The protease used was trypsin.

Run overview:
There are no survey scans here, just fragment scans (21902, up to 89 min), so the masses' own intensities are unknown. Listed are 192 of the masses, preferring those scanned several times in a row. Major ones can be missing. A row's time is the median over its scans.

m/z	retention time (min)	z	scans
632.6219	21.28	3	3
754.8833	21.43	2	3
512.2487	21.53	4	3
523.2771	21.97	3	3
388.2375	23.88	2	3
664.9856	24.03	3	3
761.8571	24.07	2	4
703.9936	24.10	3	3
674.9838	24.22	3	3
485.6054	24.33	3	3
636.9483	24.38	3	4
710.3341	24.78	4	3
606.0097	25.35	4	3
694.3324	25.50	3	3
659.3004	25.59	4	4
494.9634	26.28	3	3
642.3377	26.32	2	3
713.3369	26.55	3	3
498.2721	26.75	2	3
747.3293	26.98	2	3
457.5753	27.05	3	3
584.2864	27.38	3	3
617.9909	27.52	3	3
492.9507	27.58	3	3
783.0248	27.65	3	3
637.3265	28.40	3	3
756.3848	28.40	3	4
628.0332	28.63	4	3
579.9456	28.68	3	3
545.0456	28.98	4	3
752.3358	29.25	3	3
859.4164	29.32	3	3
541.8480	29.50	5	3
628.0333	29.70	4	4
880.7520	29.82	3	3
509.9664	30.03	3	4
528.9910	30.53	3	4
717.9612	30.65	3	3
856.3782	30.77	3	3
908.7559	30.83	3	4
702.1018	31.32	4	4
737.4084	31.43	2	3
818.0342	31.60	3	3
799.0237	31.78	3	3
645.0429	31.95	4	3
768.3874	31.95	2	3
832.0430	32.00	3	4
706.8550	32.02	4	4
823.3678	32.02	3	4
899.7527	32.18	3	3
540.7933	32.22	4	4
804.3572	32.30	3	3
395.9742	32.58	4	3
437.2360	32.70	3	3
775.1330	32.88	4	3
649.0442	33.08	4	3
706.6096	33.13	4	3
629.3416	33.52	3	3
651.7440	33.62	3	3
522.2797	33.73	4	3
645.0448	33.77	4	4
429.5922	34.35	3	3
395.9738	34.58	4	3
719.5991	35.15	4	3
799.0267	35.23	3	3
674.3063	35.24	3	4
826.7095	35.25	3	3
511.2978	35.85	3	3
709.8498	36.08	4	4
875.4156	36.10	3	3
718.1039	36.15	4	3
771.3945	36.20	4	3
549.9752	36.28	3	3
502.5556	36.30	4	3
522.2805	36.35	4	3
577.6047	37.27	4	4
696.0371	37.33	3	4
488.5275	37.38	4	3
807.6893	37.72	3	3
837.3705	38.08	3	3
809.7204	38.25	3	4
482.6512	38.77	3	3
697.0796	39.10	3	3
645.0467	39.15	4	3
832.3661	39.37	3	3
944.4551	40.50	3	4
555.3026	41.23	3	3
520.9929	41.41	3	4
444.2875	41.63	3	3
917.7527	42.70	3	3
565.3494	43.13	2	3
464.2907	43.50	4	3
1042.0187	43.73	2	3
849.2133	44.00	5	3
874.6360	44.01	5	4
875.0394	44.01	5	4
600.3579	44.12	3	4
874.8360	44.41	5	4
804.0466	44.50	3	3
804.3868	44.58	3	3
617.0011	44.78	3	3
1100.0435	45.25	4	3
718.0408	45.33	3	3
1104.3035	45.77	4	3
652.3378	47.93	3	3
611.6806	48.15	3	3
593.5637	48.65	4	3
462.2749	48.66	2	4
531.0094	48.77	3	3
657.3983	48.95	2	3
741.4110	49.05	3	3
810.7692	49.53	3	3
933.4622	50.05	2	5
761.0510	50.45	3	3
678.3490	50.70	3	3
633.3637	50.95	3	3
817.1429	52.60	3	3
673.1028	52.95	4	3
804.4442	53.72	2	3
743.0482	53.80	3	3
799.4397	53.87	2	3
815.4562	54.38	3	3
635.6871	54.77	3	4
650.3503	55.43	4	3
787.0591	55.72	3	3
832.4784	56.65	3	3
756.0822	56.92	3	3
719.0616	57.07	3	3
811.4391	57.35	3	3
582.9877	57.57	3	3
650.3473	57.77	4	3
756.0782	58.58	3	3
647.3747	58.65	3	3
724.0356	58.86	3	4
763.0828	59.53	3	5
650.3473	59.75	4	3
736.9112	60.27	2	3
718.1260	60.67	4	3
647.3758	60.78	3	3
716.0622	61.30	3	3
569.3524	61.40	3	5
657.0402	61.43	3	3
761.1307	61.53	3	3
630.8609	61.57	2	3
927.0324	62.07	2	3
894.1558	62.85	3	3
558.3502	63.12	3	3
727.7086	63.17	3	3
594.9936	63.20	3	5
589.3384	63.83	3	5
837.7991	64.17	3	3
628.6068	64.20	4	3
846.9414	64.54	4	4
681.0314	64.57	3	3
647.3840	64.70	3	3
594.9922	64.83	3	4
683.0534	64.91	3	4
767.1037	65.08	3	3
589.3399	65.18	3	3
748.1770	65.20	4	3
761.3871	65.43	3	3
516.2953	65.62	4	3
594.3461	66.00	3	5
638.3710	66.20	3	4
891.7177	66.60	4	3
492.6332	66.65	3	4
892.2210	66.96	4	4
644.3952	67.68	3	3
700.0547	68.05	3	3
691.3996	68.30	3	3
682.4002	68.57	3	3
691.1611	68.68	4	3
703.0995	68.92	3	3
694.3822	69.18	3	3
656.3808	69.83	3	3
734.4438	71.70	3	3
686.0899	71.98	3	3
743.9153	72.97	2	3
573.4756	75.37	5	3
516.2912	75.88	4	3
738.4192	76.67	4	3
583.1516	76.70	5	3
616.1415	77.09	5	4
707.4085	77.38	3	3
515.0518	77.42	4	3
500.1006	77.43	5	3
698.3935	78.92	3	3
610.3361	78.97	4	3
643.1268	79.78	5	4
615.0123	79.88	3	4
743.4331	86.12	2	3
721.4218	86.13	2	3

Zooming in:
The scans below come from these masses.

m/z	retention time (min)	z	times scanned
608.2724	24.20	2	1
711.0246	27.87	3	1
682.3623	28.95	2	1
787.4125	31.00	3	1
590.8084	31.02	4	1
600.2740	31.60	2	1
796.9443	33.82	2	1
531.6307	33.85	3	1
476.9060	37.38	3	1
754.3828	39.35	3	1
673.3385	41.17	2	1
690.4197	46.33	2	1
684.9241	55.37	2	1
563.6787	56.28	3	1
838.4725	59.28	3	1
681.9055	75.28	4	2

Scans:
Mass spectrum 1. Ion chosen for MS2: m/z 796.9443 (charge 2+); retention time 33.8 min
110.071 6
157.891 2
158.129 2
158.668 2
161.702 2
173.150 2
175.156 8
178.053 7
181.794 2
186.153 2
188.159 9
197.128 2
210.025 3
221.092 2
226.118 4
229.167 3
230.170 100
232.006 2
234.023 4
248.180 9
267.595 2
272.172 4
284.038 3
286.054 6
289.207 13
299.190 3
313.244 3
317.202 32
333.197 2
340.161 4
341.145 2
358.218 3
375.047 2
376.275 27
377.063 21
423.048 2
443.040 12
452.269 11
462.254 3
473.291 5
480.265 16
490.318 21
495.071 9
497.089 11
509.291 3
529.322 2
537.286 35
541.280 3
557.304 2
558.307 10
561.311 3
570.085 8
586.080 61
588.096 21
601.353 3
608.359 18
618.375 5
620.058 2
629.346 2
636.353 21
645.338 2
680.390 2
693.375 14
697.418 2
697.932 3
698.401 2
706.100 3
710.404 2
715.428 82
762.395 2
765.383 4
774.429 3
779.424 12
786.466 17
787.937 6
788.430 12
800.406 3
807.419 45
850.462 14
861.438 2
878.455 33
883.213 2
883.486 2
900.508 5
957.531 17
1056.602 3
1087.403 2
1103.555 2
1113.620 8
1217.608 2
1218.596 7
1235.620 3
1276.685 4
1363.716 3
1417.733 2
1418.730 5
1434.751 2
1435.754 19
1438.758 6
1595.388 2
What each peak is:
* 376.28 = y1 +K[+229.1629]
* 490.32 = y2 +N
* 618.38 = y3 +Q
* 715.43 = y4 +P
* 786.47 = y5 +A
* 900.51 = y6 +N
* 957.53 = y7 +G
* 1056.60 = y8 +V
* 1113.62 = y9 +G
* 1276.69 = y10 +Y
* 317.20 = b1 +[+229.1629]-S
* 480.27 = b2 +Y
* 537.29 = b3 +G
* 636.35 = b4 +V
* 693.38 = b5 +G
* 807.42 = b6 +N
* 878.46 = b7 +A
* 1217.61 = b10 +PQN
* 473.29 = y2-NH3
* 601.35 = y3-NH3
* 697.42 = y4-H2O
* 698.40 = y4-NH3
* 883.49 = y6-NH3
* 462.25 = b2-H2O
* 289.21 = a1
* 452.27 = a2
* 509.29 = a3
* 608.36 = a4
* 779.42 = a6
* 850.46 = a7
* 787.94 = parent-H2O++
* 788.43 = parent-NH3++
* 221.09 = int. YG
* 226.12 = int. PQ
* 340.16 = int. PQN
* 230.17 = cleaved tag
Top candidate: [+229.1629]-SYGVGNAPQNK[+229.1629] (very high, 99%)

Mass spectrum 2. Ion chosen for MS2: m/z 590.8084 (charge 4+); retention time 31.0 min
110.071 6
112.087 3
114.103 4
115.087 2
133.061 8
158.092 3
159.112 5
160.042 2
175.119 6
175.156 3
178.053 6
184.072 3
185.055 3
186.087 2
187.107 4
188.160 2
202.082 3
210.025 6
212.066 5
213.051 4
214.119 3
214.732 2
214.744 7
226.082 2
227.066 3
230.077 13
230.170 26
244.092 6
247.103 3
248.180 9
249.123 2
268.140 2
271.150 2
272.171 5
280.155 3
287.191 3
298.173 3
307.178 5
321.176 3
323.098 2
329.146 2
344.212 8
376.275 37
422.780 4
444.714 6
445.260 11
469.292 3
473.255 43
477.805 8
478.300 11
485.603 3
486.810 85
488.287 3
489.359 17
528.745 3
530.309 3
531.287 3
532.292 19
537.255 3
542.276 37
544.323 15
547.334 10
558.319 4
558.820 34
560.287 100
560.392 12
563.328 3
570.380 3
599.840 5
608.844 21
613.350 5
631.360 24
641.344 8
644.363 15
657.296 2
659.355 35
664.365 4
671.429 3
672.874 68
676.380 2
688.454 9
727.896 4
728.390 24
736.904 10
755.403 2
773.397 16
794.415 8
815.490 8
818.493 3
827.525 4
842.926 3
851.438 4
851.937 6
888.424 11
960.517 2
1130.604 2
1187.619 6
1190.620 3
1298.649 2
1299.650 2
What each peak is:
* 376.28 = y1 +K[+229.1629]
* 489.36 = y2 +L
* 560.39 = y3 +A
* 688.45 = y4 +Q
* 422.78 = y5++ +R
* 486.81 = y6++ +Q
* 544.32 = y7++ +D
* 608.84 = y8++ +E
* 644.36 = y9++ +A
* 672.87 = y10++ +G
* 736.90 = y11++ +Q
* 794.42 = y12++ +D
* 851.44 = y13++ +N
* 287.19 = b1 +[+229.1629]-G
* 344.21 = b2 +G
* 473.26 = b3 +E
* 560.29 = b4 +S
* 659.36 = b5 +V
* 773.40 = b6 +N
* 888.42 = b7 +D
* 671.43 = y4-NH3
* 827.53 = y5-NH3
* 478.30 = y6-NH3++
* 599.84 = y8-H2O++
* 664.37 = y10-NH3++
* 727.90 = y11-H2O++
* 728.39 = y11-NH3++
* 842.93 = y13-NH3++
* 542.28 = b4-H2O
* 641.34 = b5-H2O
* 445.26 = a3
* 532.29 = a4
* 631.36 = a5
* 158.09 = int. QG-CO
* 159.11 = int. SV-CO
* 186.09 = int. QG
* 187.11 = int. SV
* 202.08 = int. ND-CO
* 214.12 = int. VN
* 230.08 = int. ND
* 244.09 = int. DQ
* 329.15 = int. VND
* 112.09 = Imm-R-NH3
* 230.17 = cleaved tag
* 851.94 = y13++ isotope
Top candidate: [+229.1629]-GGESVNDQGAEDQRQALK[+229.1629] (very high, 99%)

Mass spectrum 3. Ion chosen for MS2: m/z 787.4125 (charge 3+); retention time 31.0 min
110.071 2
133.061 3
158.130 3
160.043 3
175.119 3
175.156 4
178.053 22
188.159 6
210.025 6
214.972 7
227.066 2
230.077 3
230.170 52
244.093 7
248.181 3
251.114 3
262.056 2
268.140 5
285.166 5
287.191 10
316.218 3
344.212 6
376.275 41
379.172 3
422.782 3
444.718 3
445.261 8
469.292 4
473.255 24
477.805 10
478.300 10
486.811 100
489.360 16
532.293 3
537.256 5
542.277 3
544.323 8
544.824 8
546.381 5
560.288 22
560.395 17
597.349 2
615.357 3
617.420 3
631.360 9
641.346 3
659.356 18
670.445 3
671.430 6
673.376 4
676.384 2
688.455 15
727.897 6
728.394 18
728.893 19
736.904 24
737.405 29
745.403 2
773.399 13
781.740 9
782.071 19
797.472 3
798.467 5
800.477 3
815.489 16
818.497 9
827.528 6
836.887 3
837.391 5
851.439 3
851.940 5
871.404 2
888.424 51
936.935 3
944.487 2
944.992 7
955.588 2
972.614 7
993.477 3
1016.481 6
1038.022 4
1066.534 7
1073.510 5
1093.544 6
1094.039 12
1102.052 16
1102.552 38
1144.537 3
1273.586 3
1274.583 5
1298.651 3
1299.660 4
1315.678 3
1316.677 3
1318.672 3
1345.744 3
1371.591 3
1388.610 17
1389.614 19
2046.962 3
The same neutral mass as scan 2, in a different charge state and at about the same time. Recurring here: that scan's y2, y3, y4, y5++, y6++, y7++, y11++ and y13++.
What each peak is:
* 376.28 = y1 +K[+229.1629]
* 489.36 = y2 +L
* 560.40 = y3 +A
* 688.46 = y4 +Q
* 422.78 = y5++ +R
* 972.61 = y6 +Q
* 486.81 = y6++
* 544.32 = y7++ +D
* 736.90 = y11++
* 851.44 = y13++ +ND
* 944.49 = y15++ +SV
* 287.19 = b1 +[+229.1629]-G
* 344.21 = b2 +G
* 473.26 = b3 +E
* 560.29 = b4 +S
* 659.36 = b5 +V
* 773.40 = b6 +N
* 888.42 = b7 +D
* 1016.48 = b8 +Q
* 1073.51 = b9 +G
* 1144.54 = b10 +A
* 1273.59 = b11 +E
* 1388.61 = b12 +D
* 836.89 = b14++ +QR
* 670.45 = y4-H2O
* 671.43 = y4-NH3
* 827.53 = y5-NH3
* 955.59 = y6-NH3
* 478.30 = y6-NH3++
* 727.90 = y11-H2O++
* 728.39 = y11-NH3++
* 542.28 = b4-H2O
* 641.35 = b5-H2O
* 871.40 = b7-NH3
* 1371.59 = b12-NH3
* 316.22 = a2
* 445.26 = a3
* 532.29 = a4
* 631.36 = a5
* 745.40 = a6
* 781.74 = parent-NH3+++
* 230.08 = int. ND
* 244.09 = int. DQ
* 285.17 = int. QR
* 230.17 = cleaved tag
* 544.82 = y7++ isotope
* 728.89 = y11-NH3++ isotope
* 737.41 = y11++ isotope
* 782.07 = parent-NH3+++ isotope
* 837.39 = b14++ isotope
* 851.94 = y13++ isotope
* 1389.61 = b12 isotope
Top candidate: [+229.1629]-GGESVNDQGAEDQRQALK[+229.1629] (very high, 99%)

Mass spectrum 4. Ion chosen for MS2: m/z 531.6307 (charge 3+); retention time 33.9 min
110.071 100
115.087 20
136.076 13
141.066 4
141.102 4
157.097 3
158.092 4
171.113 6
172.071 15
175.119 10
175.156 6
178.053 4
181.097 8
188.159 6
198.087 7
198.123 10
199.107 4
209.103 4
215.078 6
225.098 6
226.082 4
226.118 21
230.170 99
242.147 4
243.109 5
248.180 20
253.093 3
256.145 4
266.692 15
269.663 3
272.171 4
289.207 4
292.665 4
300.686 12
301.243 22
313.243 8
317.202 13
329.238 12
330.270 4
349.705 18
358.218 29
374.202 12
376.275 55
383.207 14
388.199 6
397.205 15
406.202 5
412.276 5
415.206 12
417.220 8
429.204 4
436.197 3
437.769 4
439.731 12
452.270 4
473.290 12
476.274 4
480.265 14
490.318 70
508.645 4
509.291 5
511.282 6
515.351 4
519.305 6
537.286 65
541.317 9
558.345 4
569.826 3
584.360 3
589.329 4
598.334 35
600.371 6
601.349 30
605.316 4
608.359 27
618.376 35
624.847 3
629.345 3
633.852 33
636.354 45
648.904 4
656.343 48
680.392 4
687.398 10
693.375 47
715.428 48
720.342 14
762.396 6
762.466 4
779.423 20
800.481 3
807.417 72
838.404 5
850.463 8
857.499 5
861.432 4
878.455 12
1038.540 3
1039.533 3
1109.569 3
The same neutral mass as scan 1, at another charge and at about the same time. Recurring here: scan 1's b4, b5, b6, b7, y1, y2, y3 and y4.
What each peak is:
* 376.28 = y1 +K[+229.1629]
* 490.32 = y2 +N
* 618.38 = y3 +Q
* 715.43 = y4 +P
* 358.22 = y4++
* 317.20 = b1 +[+229.1629]-S
* 480.27 = b2 +Y
* 537.29 = b3 +G
* 636.35 = b4 +V
* 693.38 = b5 +G
* 807.42 = b6 +N
* 878.46 = b7 +A
* 473.29 = y2-NH3
* 601.35 = y3-NH3
* 349.71 = y4-NH3++
* 861.43 = b7-NH3
* 289.21 = a1
* 452.27 = a2
* 509.29 = a3
* 608.36 = a4
* 779.42 = a6
* 850.46 = a7
* 157.10 = int. GV
* 172.07 = int. GN
* 198.12 = int. PQ-CO
* 226.12 = int. PQ
* 243.11 = int. QN
* 136.08 = Imm-Y
* 230.17 = cleaved tag
Top candidate: [+229.1629]-SYGVGNAPQNK[+229.1629] (very high, 99%)

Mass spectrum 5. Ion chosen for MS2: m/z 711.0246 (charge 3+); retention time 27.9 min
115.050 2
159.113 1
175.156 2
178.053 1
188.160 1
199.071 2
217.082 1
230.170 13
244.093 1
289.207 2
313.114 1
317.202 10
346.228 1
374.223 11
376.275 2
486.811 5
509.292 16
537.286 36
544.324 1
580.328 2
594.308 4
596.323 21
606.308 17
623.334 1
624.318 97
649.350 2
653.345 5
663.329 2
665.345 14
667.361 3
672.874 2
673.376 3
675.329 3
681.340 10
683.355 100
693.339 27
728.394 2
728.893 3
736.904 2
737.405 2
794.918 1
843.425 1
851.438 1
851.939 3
Relative to scan 2, the neutral mass is about 229.15 Da lighter. Shared peaks include scan 2's y1, y6++, y7++, y10++, y11++ and y13++.
What each peak is:
* 376.28 = y1 +K[+229.1629]
* 486.81 = y6++
* 544.32 = y7++ +D
* 672.87 = y10++ +GAE
* 736.90 = y11++ +Q
* 851.44 = y13++ +ND
* 115.05 = b2 +GG
* 244.09 = b3 +E
* 728.39 = y11-NH3++
* 313.11 = b4-H2O
* 230.17 = cleaved tag
* 728.89 = y11-NH3++ isotope
* 737.41 = y11++ isotope
Top candidate: GGESVNDQGAEDQRQALK[+229.1629] (high, 90%)

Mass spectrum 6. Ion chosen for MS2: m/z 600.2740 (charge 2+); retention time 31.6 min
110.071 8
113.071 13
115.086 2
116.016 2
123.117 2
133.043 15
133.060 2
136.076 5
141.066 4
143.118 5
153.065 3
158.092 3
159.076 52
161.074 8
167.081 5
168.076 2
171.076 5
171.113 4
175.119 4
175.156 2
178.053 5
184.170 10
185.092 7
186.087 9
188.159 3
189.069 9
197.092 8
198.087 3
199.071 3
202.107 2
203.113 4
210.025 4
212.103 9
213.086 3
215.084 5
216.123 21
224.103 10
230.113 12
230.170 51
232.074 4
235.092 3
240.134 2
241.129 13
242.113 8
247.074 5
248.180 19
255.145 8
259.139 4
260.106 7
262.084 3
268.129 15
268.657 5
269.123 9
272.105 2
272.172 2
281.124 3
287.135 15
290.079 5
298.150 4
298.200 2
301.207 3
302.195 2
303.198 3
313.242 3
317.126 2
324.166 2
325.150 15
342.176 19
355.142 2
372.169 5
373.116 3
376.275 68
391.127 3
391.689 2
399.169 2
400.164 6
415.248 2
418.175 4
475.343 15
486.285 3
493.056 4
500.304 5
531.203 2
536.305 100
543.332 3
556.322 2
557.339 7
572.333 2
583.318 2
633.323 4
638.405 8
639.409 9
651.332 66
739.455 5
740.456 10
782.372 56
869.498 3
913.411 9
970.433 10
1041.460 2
What each peak is:
* 376.28 = y1 +K[+229.1629]
* 536.31 = y2 +C[+57.0215]
* 651.33 = y3 +D
* 782.37 = y4 +M
* 391.69 = y4++
* 913.41 = y5 +M
* 970.43 = y6 +G
* 159.08 = b2 +TG
* 230.11 = b3 +A
* 287.14 = b4 +G
* 418.18 = b5 +M
* 633.32 = y3-H2O
* 141.07 = b2-H2O
* 212.10 = b3-H2O
* 269.12 = b4-H2O
* 400.16 = b5-H2O
* 531.20 = b6-H2O
* 259.14 = a4
* 161.07 = int. GM-CO
* 186.09 = int. GAG
* 189.07 = int. GM
* 247.07 = int. MD
* 260.11 = int. AGM
* 317.13 = int. GAGM
* 133.04 = Imm-C(cam)
* 230.17 = cleaved tag
Top candidate: TGAGMMDC[+57.0215]K[+229.1629] (very high, 99%)

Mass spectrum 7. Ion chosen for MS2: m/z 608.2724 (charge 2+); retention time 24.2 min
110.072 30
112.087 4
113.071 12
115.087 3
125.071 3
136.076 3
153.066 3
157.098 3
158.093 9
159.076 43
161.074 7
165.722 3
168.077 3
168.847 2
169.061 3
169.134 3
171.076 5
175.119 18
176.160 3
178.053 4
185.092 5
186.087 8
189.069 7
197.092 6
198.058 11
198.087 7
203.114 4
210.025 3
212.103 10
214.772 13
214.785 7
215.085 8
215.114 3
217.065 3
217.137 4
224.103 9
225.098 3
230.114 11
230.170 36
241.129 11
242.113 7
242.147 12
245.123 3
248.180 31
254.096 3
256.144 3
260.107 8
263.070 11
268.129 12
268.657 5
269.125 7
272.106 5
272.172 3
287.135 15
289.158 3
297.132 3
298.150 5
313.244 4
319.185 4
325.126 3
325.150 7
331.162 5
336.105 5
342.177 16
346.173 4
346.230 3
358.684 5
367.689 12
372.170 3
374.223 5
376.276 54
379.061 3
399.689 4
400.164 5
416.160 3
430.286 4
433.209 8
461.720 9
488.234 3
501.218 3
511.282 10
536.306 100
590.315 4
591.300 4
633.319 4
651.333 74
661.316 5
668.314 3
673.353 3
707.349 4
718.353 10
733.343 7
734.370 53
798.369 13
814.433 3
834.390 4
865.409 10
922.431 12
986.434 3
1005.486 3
Against scan 6, this peptide measures about 16.00 Da heavier. Shared peaks include scan 6's b2, b3, b4, y1, y2 and y3. Shifted by that mass, divided by the ion's charge: that scan's y4 to 798.37, y4++ to 399.69, y6 to 986.43.
What each peak is:
* 376.28 = y1 +K[+229.1629]
* 536.31 = y2 +C[+57.0215]
* 651.33 = y3 +D
* 798.37 = y4 +M[+15.9949]
* 399.69 = y4++
* 986.43 = y6 +GM
* 159.08 = b2 +TG
* 230.11 = b3 +A
* 287.14 = b4 +G
* 633.32 = y3-H2O
* 734.37 = y4-CH4SO
* 367.69 = y4-CH4SO++
* 865.41 = y5-CH4SO
* 922.43 = y6-CH4SO
* 212.10 = b3-H2O
* 269.13 = b4-H2O
* 400.16 = b5-H2O
* 186.09 = int. GAG
* 260.11 = int. AGM
* 336.11 = int. GMM[+15.9949]
* 230.17 = cleaved tag
Top candidate: TGAGMM[+15.9949]DC[+57.0215]K[+229.1629] (very high, 99%)

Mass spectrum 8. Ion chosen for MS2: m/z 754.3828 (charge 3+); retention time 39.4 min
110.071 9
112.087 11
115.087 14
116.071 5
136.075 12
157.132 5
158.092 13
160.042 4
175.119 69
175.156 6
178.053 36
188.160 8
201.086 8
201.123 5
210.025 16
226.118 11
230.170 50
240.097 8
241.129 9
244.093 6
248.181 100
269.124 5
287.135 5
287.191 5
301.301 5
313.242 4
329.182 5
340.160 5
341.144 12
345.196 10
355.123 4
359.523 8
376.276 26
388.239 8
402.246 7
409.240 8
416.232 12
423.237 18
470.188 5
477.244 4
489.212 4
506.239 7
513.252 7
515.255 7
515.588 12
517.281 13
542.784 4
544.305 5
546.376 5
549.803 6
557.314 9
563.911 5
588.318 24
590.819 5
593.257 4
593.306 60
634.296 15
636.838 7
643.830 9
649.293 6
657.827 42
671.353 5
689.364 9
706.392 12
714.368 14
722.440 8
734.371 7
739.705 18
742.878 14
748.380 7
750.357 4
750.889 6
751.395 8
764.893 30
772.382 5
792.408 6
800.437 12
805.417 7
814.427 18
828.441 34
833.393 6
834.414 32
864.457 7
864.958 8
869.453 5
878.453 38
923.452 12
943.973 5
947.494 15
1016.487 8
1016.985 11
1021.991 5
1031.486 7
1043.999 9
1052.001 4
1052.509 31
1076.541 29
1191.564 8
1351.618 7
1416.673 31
What each peak is:
* 175.12 = y1 +R
* 506.24 = y4 +MAE
* 634.30 = y5 +Q
* 834.41 = y7 +TV
* 947.49 = y8 +I
* 1076.54 = y9 +E
* 1191.56 = y10 +D
* 1416.67 = y12 +PQ
* 923.45 = y16++
* 287.19 = b1 +[+229.1629]-G
* 416.23 = b2 +E
* 517.28 = b3 +T
* 588.32 = b4 +A
* 689.36 = b5 +T
* 423.24 = b6++ +R
* 593.31 = b9++ +PQD
* 657.83 = b10++ +E
* 714.37 = b11++ +I
* 764.89 = b12++ +T
* 814.43 = b13++ +V
* 878.45 = b14++ +Q
* 943.97 = b15++ +M
* 158.09 = y1-NH3
* 287.14 = y2-NH3
* 489.21 = y4-NH3
* 671.35 = b5-H2O
* 828.44 = b6-NH3
* 805.42 = b13-H2O++
* 869.45 = b14-H2O++
* 388.24 = a2
* 748.38 = parent-H2O+++
* 201.09 = int. AE
* 201.12 = int. TV
* 226.12 = int. PQ
* 244.09 = int. QD
* 329.18 = int. TVQ
* 341.14 = int. PQD
* 470.19 = int. PQDE
* 112.09 = Imm-R-NH3
* 230.17 = cleaved tag
Top candidate: [+229.1629]-GETATRPQDEITVQMAER (very high, 99%)

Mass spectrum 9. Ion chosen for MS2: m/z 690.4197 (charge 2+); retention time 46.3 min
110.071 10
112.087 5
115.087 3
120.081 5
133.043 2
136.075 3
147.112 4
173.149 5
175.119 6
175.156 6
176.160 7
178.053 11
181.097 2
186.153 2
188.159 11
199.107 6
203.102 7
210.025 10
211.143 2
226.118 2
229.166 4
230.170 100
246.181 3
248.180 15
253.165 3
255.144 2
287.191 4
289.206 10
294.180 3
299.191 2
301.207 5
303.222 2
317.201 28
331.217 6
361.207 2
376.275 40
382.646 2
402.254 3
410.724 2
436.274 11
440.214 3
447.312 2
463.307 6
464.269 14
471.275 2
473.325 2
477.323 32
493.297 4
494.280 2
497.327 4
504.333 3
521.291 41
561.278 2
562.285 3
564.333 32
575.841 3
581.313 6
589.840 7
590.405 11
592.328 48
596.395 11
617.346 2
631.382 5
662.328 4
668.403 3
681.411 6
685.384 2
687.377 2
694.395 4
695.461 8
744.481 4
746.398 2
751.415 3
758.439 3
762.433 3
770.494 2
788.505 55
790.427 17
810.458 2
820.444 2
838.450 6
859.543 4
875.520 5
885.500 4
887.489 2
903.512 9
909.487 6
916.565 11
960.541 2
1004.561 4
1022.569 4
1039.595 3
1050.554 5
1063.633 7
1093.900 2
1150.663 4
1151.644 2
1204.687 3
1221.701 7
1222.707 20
What each peak is:
* 376.28 = y1 +K[+229.1629]
* 477.32 = y2 +T
* 590.41 = y3 +I
* 788.51 = y5 +PT
* 859.54 = y6 +A
* 916.57 = y7 +G
* 1063.63 = y8 +F
* 317.20 = b1 +[+229.1629]-S
* 464.27 = b2 +F
* 521.29 = b3 +G
* 592.33 = b4 +A
* 790.43 = b6 +PT
* 903.51 = b7 +I
* 1004.56 = b8 +T
* 770.49 = y5-H2O
* 885.50 = b7-H2O
* 289.21 = a1
* 436.27 = a2
* 493.30 = a3
* 564.33 = a4
* 762.43 = a6
* 875.52 = a7
* 681.41 = parent-H2O++
* 181.10 = int. PT-H2O
* 199.11 = int. PT
* 226.12 = int. GAP
* 120.08 = Imm-F
* 230.17 = cleaved tag
Top candidate: [+229.1629]-SFGAPTITK[+229.1629] (very high, 99%)

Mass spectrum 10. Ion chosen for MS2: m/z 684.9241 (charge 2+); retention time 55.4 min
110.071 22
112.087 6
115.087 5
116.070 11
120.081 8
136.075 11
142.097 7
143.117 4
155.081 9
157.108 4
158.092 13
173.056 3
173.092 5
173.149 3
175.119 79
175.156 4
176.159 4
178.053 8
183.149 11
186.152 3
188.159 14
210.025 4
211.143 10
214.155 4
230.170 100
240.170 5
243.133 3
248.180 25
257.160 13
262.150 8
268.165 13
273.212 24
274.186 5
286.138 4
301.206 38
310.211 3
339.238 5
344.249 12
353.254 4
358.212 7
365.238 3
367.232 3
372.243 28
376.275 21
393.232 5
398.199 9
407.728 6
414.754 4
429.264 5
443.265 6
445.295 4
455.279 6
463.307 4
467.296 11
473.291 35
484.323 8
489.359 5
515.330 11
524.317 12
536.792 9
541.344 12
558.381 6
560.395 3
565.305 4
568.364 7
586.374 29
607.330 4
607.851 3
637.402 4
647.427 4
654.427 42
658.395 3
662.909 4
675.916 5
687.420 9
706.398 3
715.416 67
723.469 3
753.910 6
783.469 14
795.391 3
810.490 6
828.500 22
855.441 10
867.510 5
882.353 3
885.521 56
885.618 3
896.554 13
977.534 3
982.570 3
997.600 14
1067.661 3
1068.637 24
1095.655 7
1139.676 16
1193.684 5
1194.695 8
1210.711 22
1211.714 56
What each peak is:
* 175.12 = y1 +R
* 274.19 = y2 +V
* 484.32 = y4 +PL
* 541.34 = y5 +G
* 654.43 = y6 +L
* 783.47 = y7 +E
* 896.55 = y8 +I
* 997.60 = y9 +T
* 1068.64 = y10 +A
* 301.21 = b1 +[+229.1629]-A
* 372.24 = b2 +A
* 473.29 = b3 +T
* 586.37 = b4 +I
* 715.42 = b5 +E
* 828.50 = b6 +L
* 885.52 = b7 +G
* 982.57 = b8 +P
* 1095.66 = b9 +L
* 157.11 = y1-H2O
* 158.09 = y1-NH3
* 257.16 = y2-NH3
* 467.30 = y4-NH3
* 524.32 = y5-NH3
* 637.40 = y6-NH3
* 455.28 = b3-H2O
* 568.36 = b4-H2O
* 810.49 = b6-H2O
* 867.51 = b7-H2O
* 273.21 = a1
* 344.25 = a2
* 445.30 = a3
* 558.38 = a4
* 687.42 = a5
* 1067.66 = a9
* 675.92 = parent-H2O++
* 155.08 = int. GP
* 173.09 = int. AT
* 183.15 = int. PL-CO
* 211.14 = int. PL
* 243.13 = int. IE
* 268.17 = int. LGP
* 310.21 = int. PLV
* 367.23 = int. GPLV
* 112.09 = Imm-R-NH3
* 230.17 = cleaved tag
Top candidate: [+229.1629]-AATIELGPLVR (very high, 99%)

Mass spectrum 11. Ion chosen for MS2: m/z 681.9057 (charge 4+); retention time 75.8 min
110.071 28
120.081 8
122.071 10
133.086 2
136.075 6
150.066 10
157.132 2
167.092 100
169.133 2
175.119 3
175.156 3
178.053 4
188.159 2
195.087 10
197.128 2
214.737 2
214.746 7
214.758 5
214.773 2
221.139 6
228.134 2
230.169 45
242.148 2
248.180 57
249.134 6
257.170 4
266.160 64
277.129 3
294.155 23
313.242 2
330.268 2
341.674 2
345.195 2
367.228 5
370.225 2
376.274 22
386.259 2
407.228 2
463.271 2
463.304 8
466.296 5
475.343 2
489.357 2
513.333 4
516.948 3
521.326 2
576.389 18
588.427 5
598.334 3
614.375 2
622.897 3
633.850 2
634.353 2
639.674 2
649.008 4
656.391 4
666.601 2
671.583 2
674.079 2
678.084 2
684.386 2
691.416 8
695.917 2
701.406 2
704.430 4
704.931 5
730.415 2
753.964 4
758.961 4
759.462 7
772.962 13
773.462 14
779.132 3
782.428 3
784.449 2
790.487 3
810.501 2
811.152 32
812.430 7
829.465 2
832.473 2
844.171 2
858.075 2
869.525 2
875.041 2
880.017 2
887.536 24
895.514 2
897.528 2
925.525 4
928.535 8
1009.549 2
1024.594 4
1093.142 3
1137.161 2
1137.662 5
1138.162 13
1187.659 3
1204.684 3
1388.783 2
What each peak is: none
Top candidate: not identified

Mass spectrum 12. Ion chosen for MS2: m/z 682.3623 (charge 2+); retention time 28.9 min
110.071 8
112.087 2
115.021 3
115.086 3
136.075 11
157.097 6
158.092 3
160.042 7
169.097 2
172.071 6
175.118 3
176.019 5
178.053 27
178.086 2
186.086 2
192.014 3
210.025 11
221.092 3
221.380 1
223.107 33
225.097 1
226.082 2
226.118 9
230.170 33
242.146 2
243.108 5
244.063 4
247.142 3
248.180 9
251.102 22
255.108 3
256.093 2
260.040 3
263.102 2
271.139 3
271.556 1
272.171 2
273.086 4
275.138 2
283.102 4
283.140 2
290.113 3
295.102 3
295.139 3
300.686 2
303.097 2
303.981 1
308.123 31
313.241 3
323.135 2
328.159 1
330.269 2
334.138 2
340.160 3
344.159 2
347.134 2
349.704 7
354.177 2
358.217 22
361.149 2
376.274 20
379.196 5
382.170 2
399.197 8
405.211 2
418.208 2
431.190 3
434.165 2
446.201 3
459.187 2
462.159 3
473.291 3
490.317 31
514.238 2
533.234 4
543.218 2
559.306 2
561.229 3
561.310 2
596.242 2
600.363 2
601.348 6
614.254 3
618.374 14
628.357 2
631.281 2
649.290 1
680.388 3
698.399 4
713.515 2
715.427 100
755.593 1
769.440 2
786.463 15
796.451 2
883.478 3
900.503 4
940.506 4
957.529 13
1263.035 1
Against scan 4, this peptide measures about 229.16 Da lighter. The peaks in common include scan 4's y1, y2, y3 and y4. Shifted by that mass: scan 4's b2 to 251.10, b3 to 308.12, b7 to 649.29.
What each peak is:
* 376.27 = y1 +K[+229.1629]
* 490.32 = y2 +N
* 618.37 = y3 +Q
* 715.43 = y4 +P
* 786.46 = y5 +A
* 900.50 = y6 +N
* 957.53 = y7 +G
* 251.10 = b2 +SY
* 308.12 = b3 +G
* 649.29 = b7
* 473.29 = y2-NH3
* 600.36 = y3-H2O
* 601.35 = y3-NH3
* 698.40 = y4-NH3
* 769.44 = y5-NH3
* 883.48 = y6-NH3
* 940.51 = y7-NH3
* 290.11 = b3-H2O
* 446.20 = b5-H2O
* 561.23 = b6-NH3
* 631.28 = b7-H2O
* 223.11 = a2
* 157.10 = int. GV
* 158.09 = int. NA-CO
* 169.10 = int. AP
* 172.07 = int. GN
* 186.09 = int. NA
* 221.09 = int. YG
* 226.12 = int. PQ
* 243.11 = int. QN
* 271.14 = int. VGN
* 283.14 = int. NAP
* 328.16 = int. GVGN
* 340.16 = int. PQN
* 136.08 = Imm-Y
* 230.17 = cleaved tag
Top candidate: SYGVGNAPQNK[+229.1629] (very high, 99%)

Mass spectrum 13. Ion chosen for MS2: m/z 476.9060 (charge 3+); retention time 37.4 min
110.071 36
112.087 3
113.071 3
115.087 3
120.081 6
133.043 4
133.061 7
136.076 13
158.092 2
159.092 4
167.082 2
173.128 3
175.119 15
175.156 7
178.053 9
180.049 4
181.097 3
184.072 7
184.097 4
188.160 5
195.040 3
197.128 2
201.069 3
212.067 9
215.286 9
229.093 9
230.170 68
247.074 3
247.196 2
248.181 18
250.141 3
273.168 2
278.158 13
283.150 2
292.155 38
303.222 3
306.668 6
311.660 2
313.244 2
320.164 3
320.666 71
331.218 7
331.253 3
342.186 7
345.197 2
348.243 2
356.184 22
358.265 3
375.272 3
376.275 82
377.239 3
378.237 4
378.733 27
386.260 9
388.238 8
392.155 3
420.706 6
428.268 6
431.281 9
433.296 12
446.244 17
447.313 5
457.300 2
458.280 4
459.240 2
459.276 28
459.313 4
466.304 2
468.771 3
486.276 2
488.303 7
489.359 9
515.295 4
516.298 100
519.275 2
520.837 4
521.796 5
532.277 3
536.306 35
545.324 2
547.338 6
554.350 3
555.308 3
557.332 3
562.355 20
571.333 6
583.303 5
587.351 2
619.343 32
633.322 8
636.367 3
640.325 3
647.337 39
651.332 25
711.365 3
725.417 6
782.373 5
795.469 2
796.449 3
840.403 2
Compared with scan 6, the neutral mass is about 229.16 Da heavier. Recurring here: that scan's y1, y2, y3 and y4. Moved by the same mass: scan 6's b2 to 388.24, b3 to 459.28, b4 to 516.30, b5 to 647.34.
What each peak is:
* 376.28 = y1 +K[+229.1629]
* 536.31 = y2 +C[+57.0215]
* 651.33 = y3 +D
* 782.37 = y4 +M
* 331.22 = b1 +[+229.1629]-T
* 388.24 = b2 +G
* 459.28 = b3 +A
* 516.30 = b4 +G
* 647.34 = b5 +M
* 358.27 = y1-H2O
* 519.28 = y2-NH3
* 633.32 = y3-H2O
* 303.22 = a1
* 431.28 = a3
* 488.30 = a4
* 619.34 = a5
* 133.04 = Imm-C(cam)
* 230.17 = cleaved tag
Top candidate: [+229.1629]-TGAGMMDC[+57.0215]K[+229.1629] (very high, 99%)

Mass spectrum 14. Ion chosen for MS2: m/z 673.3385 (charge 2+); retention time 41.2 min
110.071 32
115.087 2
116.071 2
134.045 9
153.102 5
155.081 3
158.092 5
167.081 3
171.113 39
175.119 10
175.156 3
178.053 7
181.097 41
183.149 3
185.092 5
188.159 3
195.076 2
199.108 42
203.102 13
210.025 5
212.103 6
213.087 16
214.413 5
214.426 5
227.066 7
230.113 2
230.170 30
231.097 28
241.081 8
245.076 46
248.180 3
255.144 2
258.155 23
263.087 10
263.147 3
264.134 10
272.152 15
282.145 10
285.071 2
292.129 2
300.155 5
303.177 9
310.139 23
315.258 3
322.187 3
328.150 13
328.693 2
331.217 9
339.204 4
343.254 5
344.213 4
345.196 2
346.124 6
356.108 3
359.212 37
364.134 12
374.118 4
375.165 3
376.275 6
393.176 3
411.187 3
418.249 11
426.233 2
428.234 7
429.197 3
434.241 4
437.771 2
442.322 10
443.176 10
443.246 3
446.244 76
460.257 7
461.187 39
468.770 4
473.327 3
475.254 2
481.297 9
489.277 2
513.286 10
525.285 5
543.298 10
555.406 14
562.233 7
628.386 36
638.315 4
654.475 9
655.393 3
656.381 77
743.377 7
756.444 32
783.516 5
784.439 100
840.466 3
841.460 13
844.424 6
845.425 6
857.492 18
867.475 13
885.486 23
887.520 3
What each peak is:
* 134.05 = y1 +D
* 263.09 = y2 +E
* 364.13 = y3 +T
* 461.19 = y4 +P
* 562.23 = y5 +T
* 359.21 = b1 +[+229.1629]-E
* 446.24 = b2 +S
* 543.30 = b3 +P
* 656.38 = b4 +L
* 784.44 = b5 +Q
* 885.49 = b6 +T
* 245.08 = y2-H2O
* 346.12 = y3-H2O
* 443.18 = y4-H2O
* 428.23 = b2-H2O
* 525.29 = b3-H2O
* 867.48 = b6-H2O
* 331.22 = a1
* 418.25 = a2
* 628.39 = a4
* 756.44 = a5
* 857.49 = a6
* 167.08 = int. SP-H2O
* 171.11 = int. TP-CO
* 181.10 = int. TP-H2O
* 185.09 = int. SP
* 199.11 = int. TP
* 203.10 = int. TE-CO
* 212.10 = int. QT-H2O
* 213.09 = int. TE-H2O
* 230.11 = int. QT
* 231.10 = int. TE
* 282.15 = int. TPT-H2O
* 300.16 = int. TPT
* 310.14 = int. PTE-H2O
* 328.15 = int. PTE
* 339.20 = int. PLQ
* 426.23 = int. SPLQ
* 429.20 = int. TPTE
* 230.17 = cleaved tag
Top candidate: [+229.1629]-ESPLQTPTED (very high, 99%)

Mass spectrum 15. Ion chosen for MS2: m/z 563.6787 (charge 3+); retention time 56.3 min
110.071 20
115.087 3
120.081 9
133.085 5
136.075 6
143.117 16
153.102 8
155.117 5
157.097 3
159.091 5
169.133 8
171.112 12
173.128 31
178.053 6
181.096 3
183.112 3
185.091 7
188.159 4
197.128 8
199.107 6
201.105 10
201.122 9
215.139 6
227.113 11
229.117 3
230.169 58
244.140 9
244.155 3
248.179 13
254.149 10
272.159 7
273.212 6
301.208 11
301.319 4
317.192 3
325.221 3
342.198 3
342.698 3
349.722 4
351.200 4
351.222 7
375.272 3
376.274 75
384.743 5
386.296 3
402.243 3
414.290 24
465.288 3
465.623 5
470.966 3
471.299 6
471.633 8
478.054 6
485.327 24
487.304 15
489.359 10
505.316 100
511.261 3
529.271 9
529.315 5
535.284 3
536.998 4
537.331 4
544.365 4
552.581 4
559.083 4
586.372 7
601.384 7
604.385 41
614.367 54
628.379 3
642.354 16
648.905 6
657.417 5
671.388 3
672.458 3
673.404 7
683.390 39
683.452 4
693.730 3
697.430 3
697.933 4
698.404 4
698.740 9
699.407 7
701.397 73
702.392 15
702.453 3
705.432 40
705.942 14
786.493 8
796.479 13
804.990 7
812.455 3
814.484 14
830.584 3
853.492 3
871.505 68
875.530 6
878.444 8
What each peak is:
* 376.27 = y1 +K[+229.1629]
* 505.32 = y2 +E
* 604.39 = y3 +V
* 705.43 = y4 +T
* 875.53 = y6 +GI
* 301.21 = b1 +[+229.1629]-A
* 414.29 = b2 +L
* 485.33 = b3 +A
* 614.37 = b4 +E
* 701.40 = b5 +S
* 814.48 = b6 +I
* 871.51 = b7 +G
* 487.30 = y2-H2O
* 244.16 = y2-H2O++
* 586.37 = y3-H2O
* 683.39 = b5-H2O
* 796.48 = b6-H2O
* 853.49 = b7-H2O
* 273.21 = a1
* 386.30 = a2
* 673.40 = a5
* 786.49 = a6
* 143.12 = int. IG-CO
* 171.11 = int. IG
* 173.13 = int. SI-CO
* 183.11 = int. SI-H2O
* 197.13 = int. IT-H2O
* 201.12 = int. SI
* 215.14 = int. IT
* 229.12 = int. VE
* 254.15 = int. GIT-H2O
* 272.16 = int. GIT
* 230.17 = cleaved tag
Top candidate: [+229.1629]-ALAESIGITVEK[+229.1629] (very high, 99%)

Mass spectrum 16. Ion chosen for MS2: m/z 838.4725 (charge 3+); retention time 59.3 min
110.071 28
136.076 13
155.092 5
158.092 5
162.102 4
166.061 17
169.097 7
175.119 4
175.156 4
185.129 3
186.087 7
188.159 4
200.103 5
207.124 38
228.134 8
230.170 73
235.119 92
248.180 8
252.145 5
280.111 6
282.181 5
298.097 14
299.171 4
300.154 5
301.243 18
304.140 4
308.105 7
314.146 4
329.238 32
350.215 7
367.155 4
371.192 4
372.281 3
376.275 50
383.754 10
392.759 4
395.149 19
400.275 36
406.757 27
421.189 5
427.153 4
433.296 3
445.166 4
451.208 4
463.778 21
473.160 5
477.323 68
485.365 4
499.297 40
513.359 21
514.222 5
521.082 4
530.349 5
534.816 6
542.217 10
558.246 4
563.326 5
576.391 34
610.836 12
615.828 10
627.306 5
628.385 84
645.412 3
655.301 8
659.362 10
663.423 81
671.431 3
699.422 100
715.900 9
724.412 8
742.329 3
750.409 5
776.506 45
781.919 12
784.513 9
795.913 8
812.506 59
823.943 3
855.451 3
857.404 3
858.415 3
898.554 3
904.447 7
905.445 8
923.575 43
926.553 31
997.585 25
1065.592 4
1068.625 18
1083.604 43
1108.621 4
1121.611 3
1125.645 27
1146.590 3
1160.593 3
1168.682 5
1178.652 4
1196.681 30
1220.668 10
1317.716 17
What each peak is:
* 376.28 = y1 +K[+229.1629]
* 477.32 = y2 +T
* 576.39 = y3 +V
* 663.42 = y4 +S
* 776.51 = y5 +L
* 923.58 = y6 +F
* 1083.60 = y7 +C[+57.0215]
* 1220.67 = y8 +H
* 610.84 = y8++
* 1317.72 = y9 +P
* 659.36 = y9++
* 329.24 = b1 +[+229.1629]-V
* 400.28 = b2 +A
* 513.36 = b3 +I
* 628.39 = b4 +D
* 699.42 = b5 +A
* 812.51 = b6 +I
* 926.55 = b7 +N
* 997.59 = b8 +A
* 1068.63 = b9 +A
* 1125.65 = b10 +G
* 1196.68 = b11 +A
* 715.90 = b13++ +PH
* 795.91 = b14++ +C[+57.0215]
* 645.41 = y4-H2O
* 1065.59 = y7-H2O
* 1108.62 = b10-NH3
* 301.24 = a1
* 372.28 = a2
* 485.37 = a3
* 671.43 = a5
* 784.51 = a6
* 898.55 = a7
* 1168.68 = a11
* 158.09 = int. NA-CO
* 169.10 = int. AP
* 185.13 = int. AI
* 186.09 = int. NA
* 200.10 = int. AAG
* 207.12 = int. PH-CO
* 228.13 = int. IN
* 235.12 = int. PH
* 280.11 = int. C[+57.0215]F-CO
* 298.10 = int. HC[+57.0215]
* 299.17 = int. AIN
* 300.15 = int. AID
* 308.11 = int. C[+57.0215]F
* 314.15 = int. NAAG
* 371.19 = int. AIDA
* 395.15 = int. PHC[+57.0215]
* 421.19 = int. C[+57.0215]FL
* 445.17 = int. HC[+57.0215]F
* 542.22 = int. PHC[+57.0215]F
* 558.25 = int. HC[+57.0215]FL
* 655.30 = int. PHC[+57.0215]FL
* 742.33 = int. PHC[+57.0215]FLS
* 110.07 = Imm-H
* 230.17 = cleaved tag
Top candidate: [+229.1629]-VAIDAINAAGAPHC[+57.0215]FLSVTK[+229.1629] (very high, 99%)

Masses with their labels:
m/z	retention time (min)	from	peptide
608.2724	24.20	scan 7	TGAGMM[+15.9949]DC[+57.0215]K[+229.1629]
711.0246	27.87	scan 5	GGESVNDQGAEDQRQALK[+229.1629]
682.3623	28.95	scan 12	SYGVGNAPQNK[+229.1629]
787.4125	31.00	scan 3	[+229.1629]-GGESVNDQGAEDQRQALK[+229.1629]
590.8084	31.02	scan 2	[+229.1629]-GGESVNDQGAEDQRQALK[+229.1629]
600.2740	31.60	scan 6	TGAGMMDC[+57.0215]K[+229.1629]
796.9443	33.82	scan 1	[+229.1629]-SYGVGNAPQNK[+229.1629]
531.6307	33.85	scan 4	[+229.1629]-SYGVGNAPQNK[+229.1629]
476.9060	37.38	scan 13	[+229.1629]-TGAGMMDC[+57.0215]K[+229.1629]
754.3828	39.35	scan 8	[+229.1629]-GETATRPQDEITVQMAER
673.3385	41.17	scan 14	[+229.1629]-ESPLQTPTED
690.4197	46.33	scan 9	[+229.1629]-SFGAPTITK[+229.1629]
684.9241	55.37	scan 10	[+229.1629]-AATIELGPLVR
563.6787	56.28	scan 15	[+229.1629]-ALAESIGITVEK[+229.1629]
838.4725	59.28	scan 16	[+229.1629]-VAIDAINAAGAPHC[+57.0215]FLSVTK[+229.1629]
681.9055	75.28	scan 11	unassigned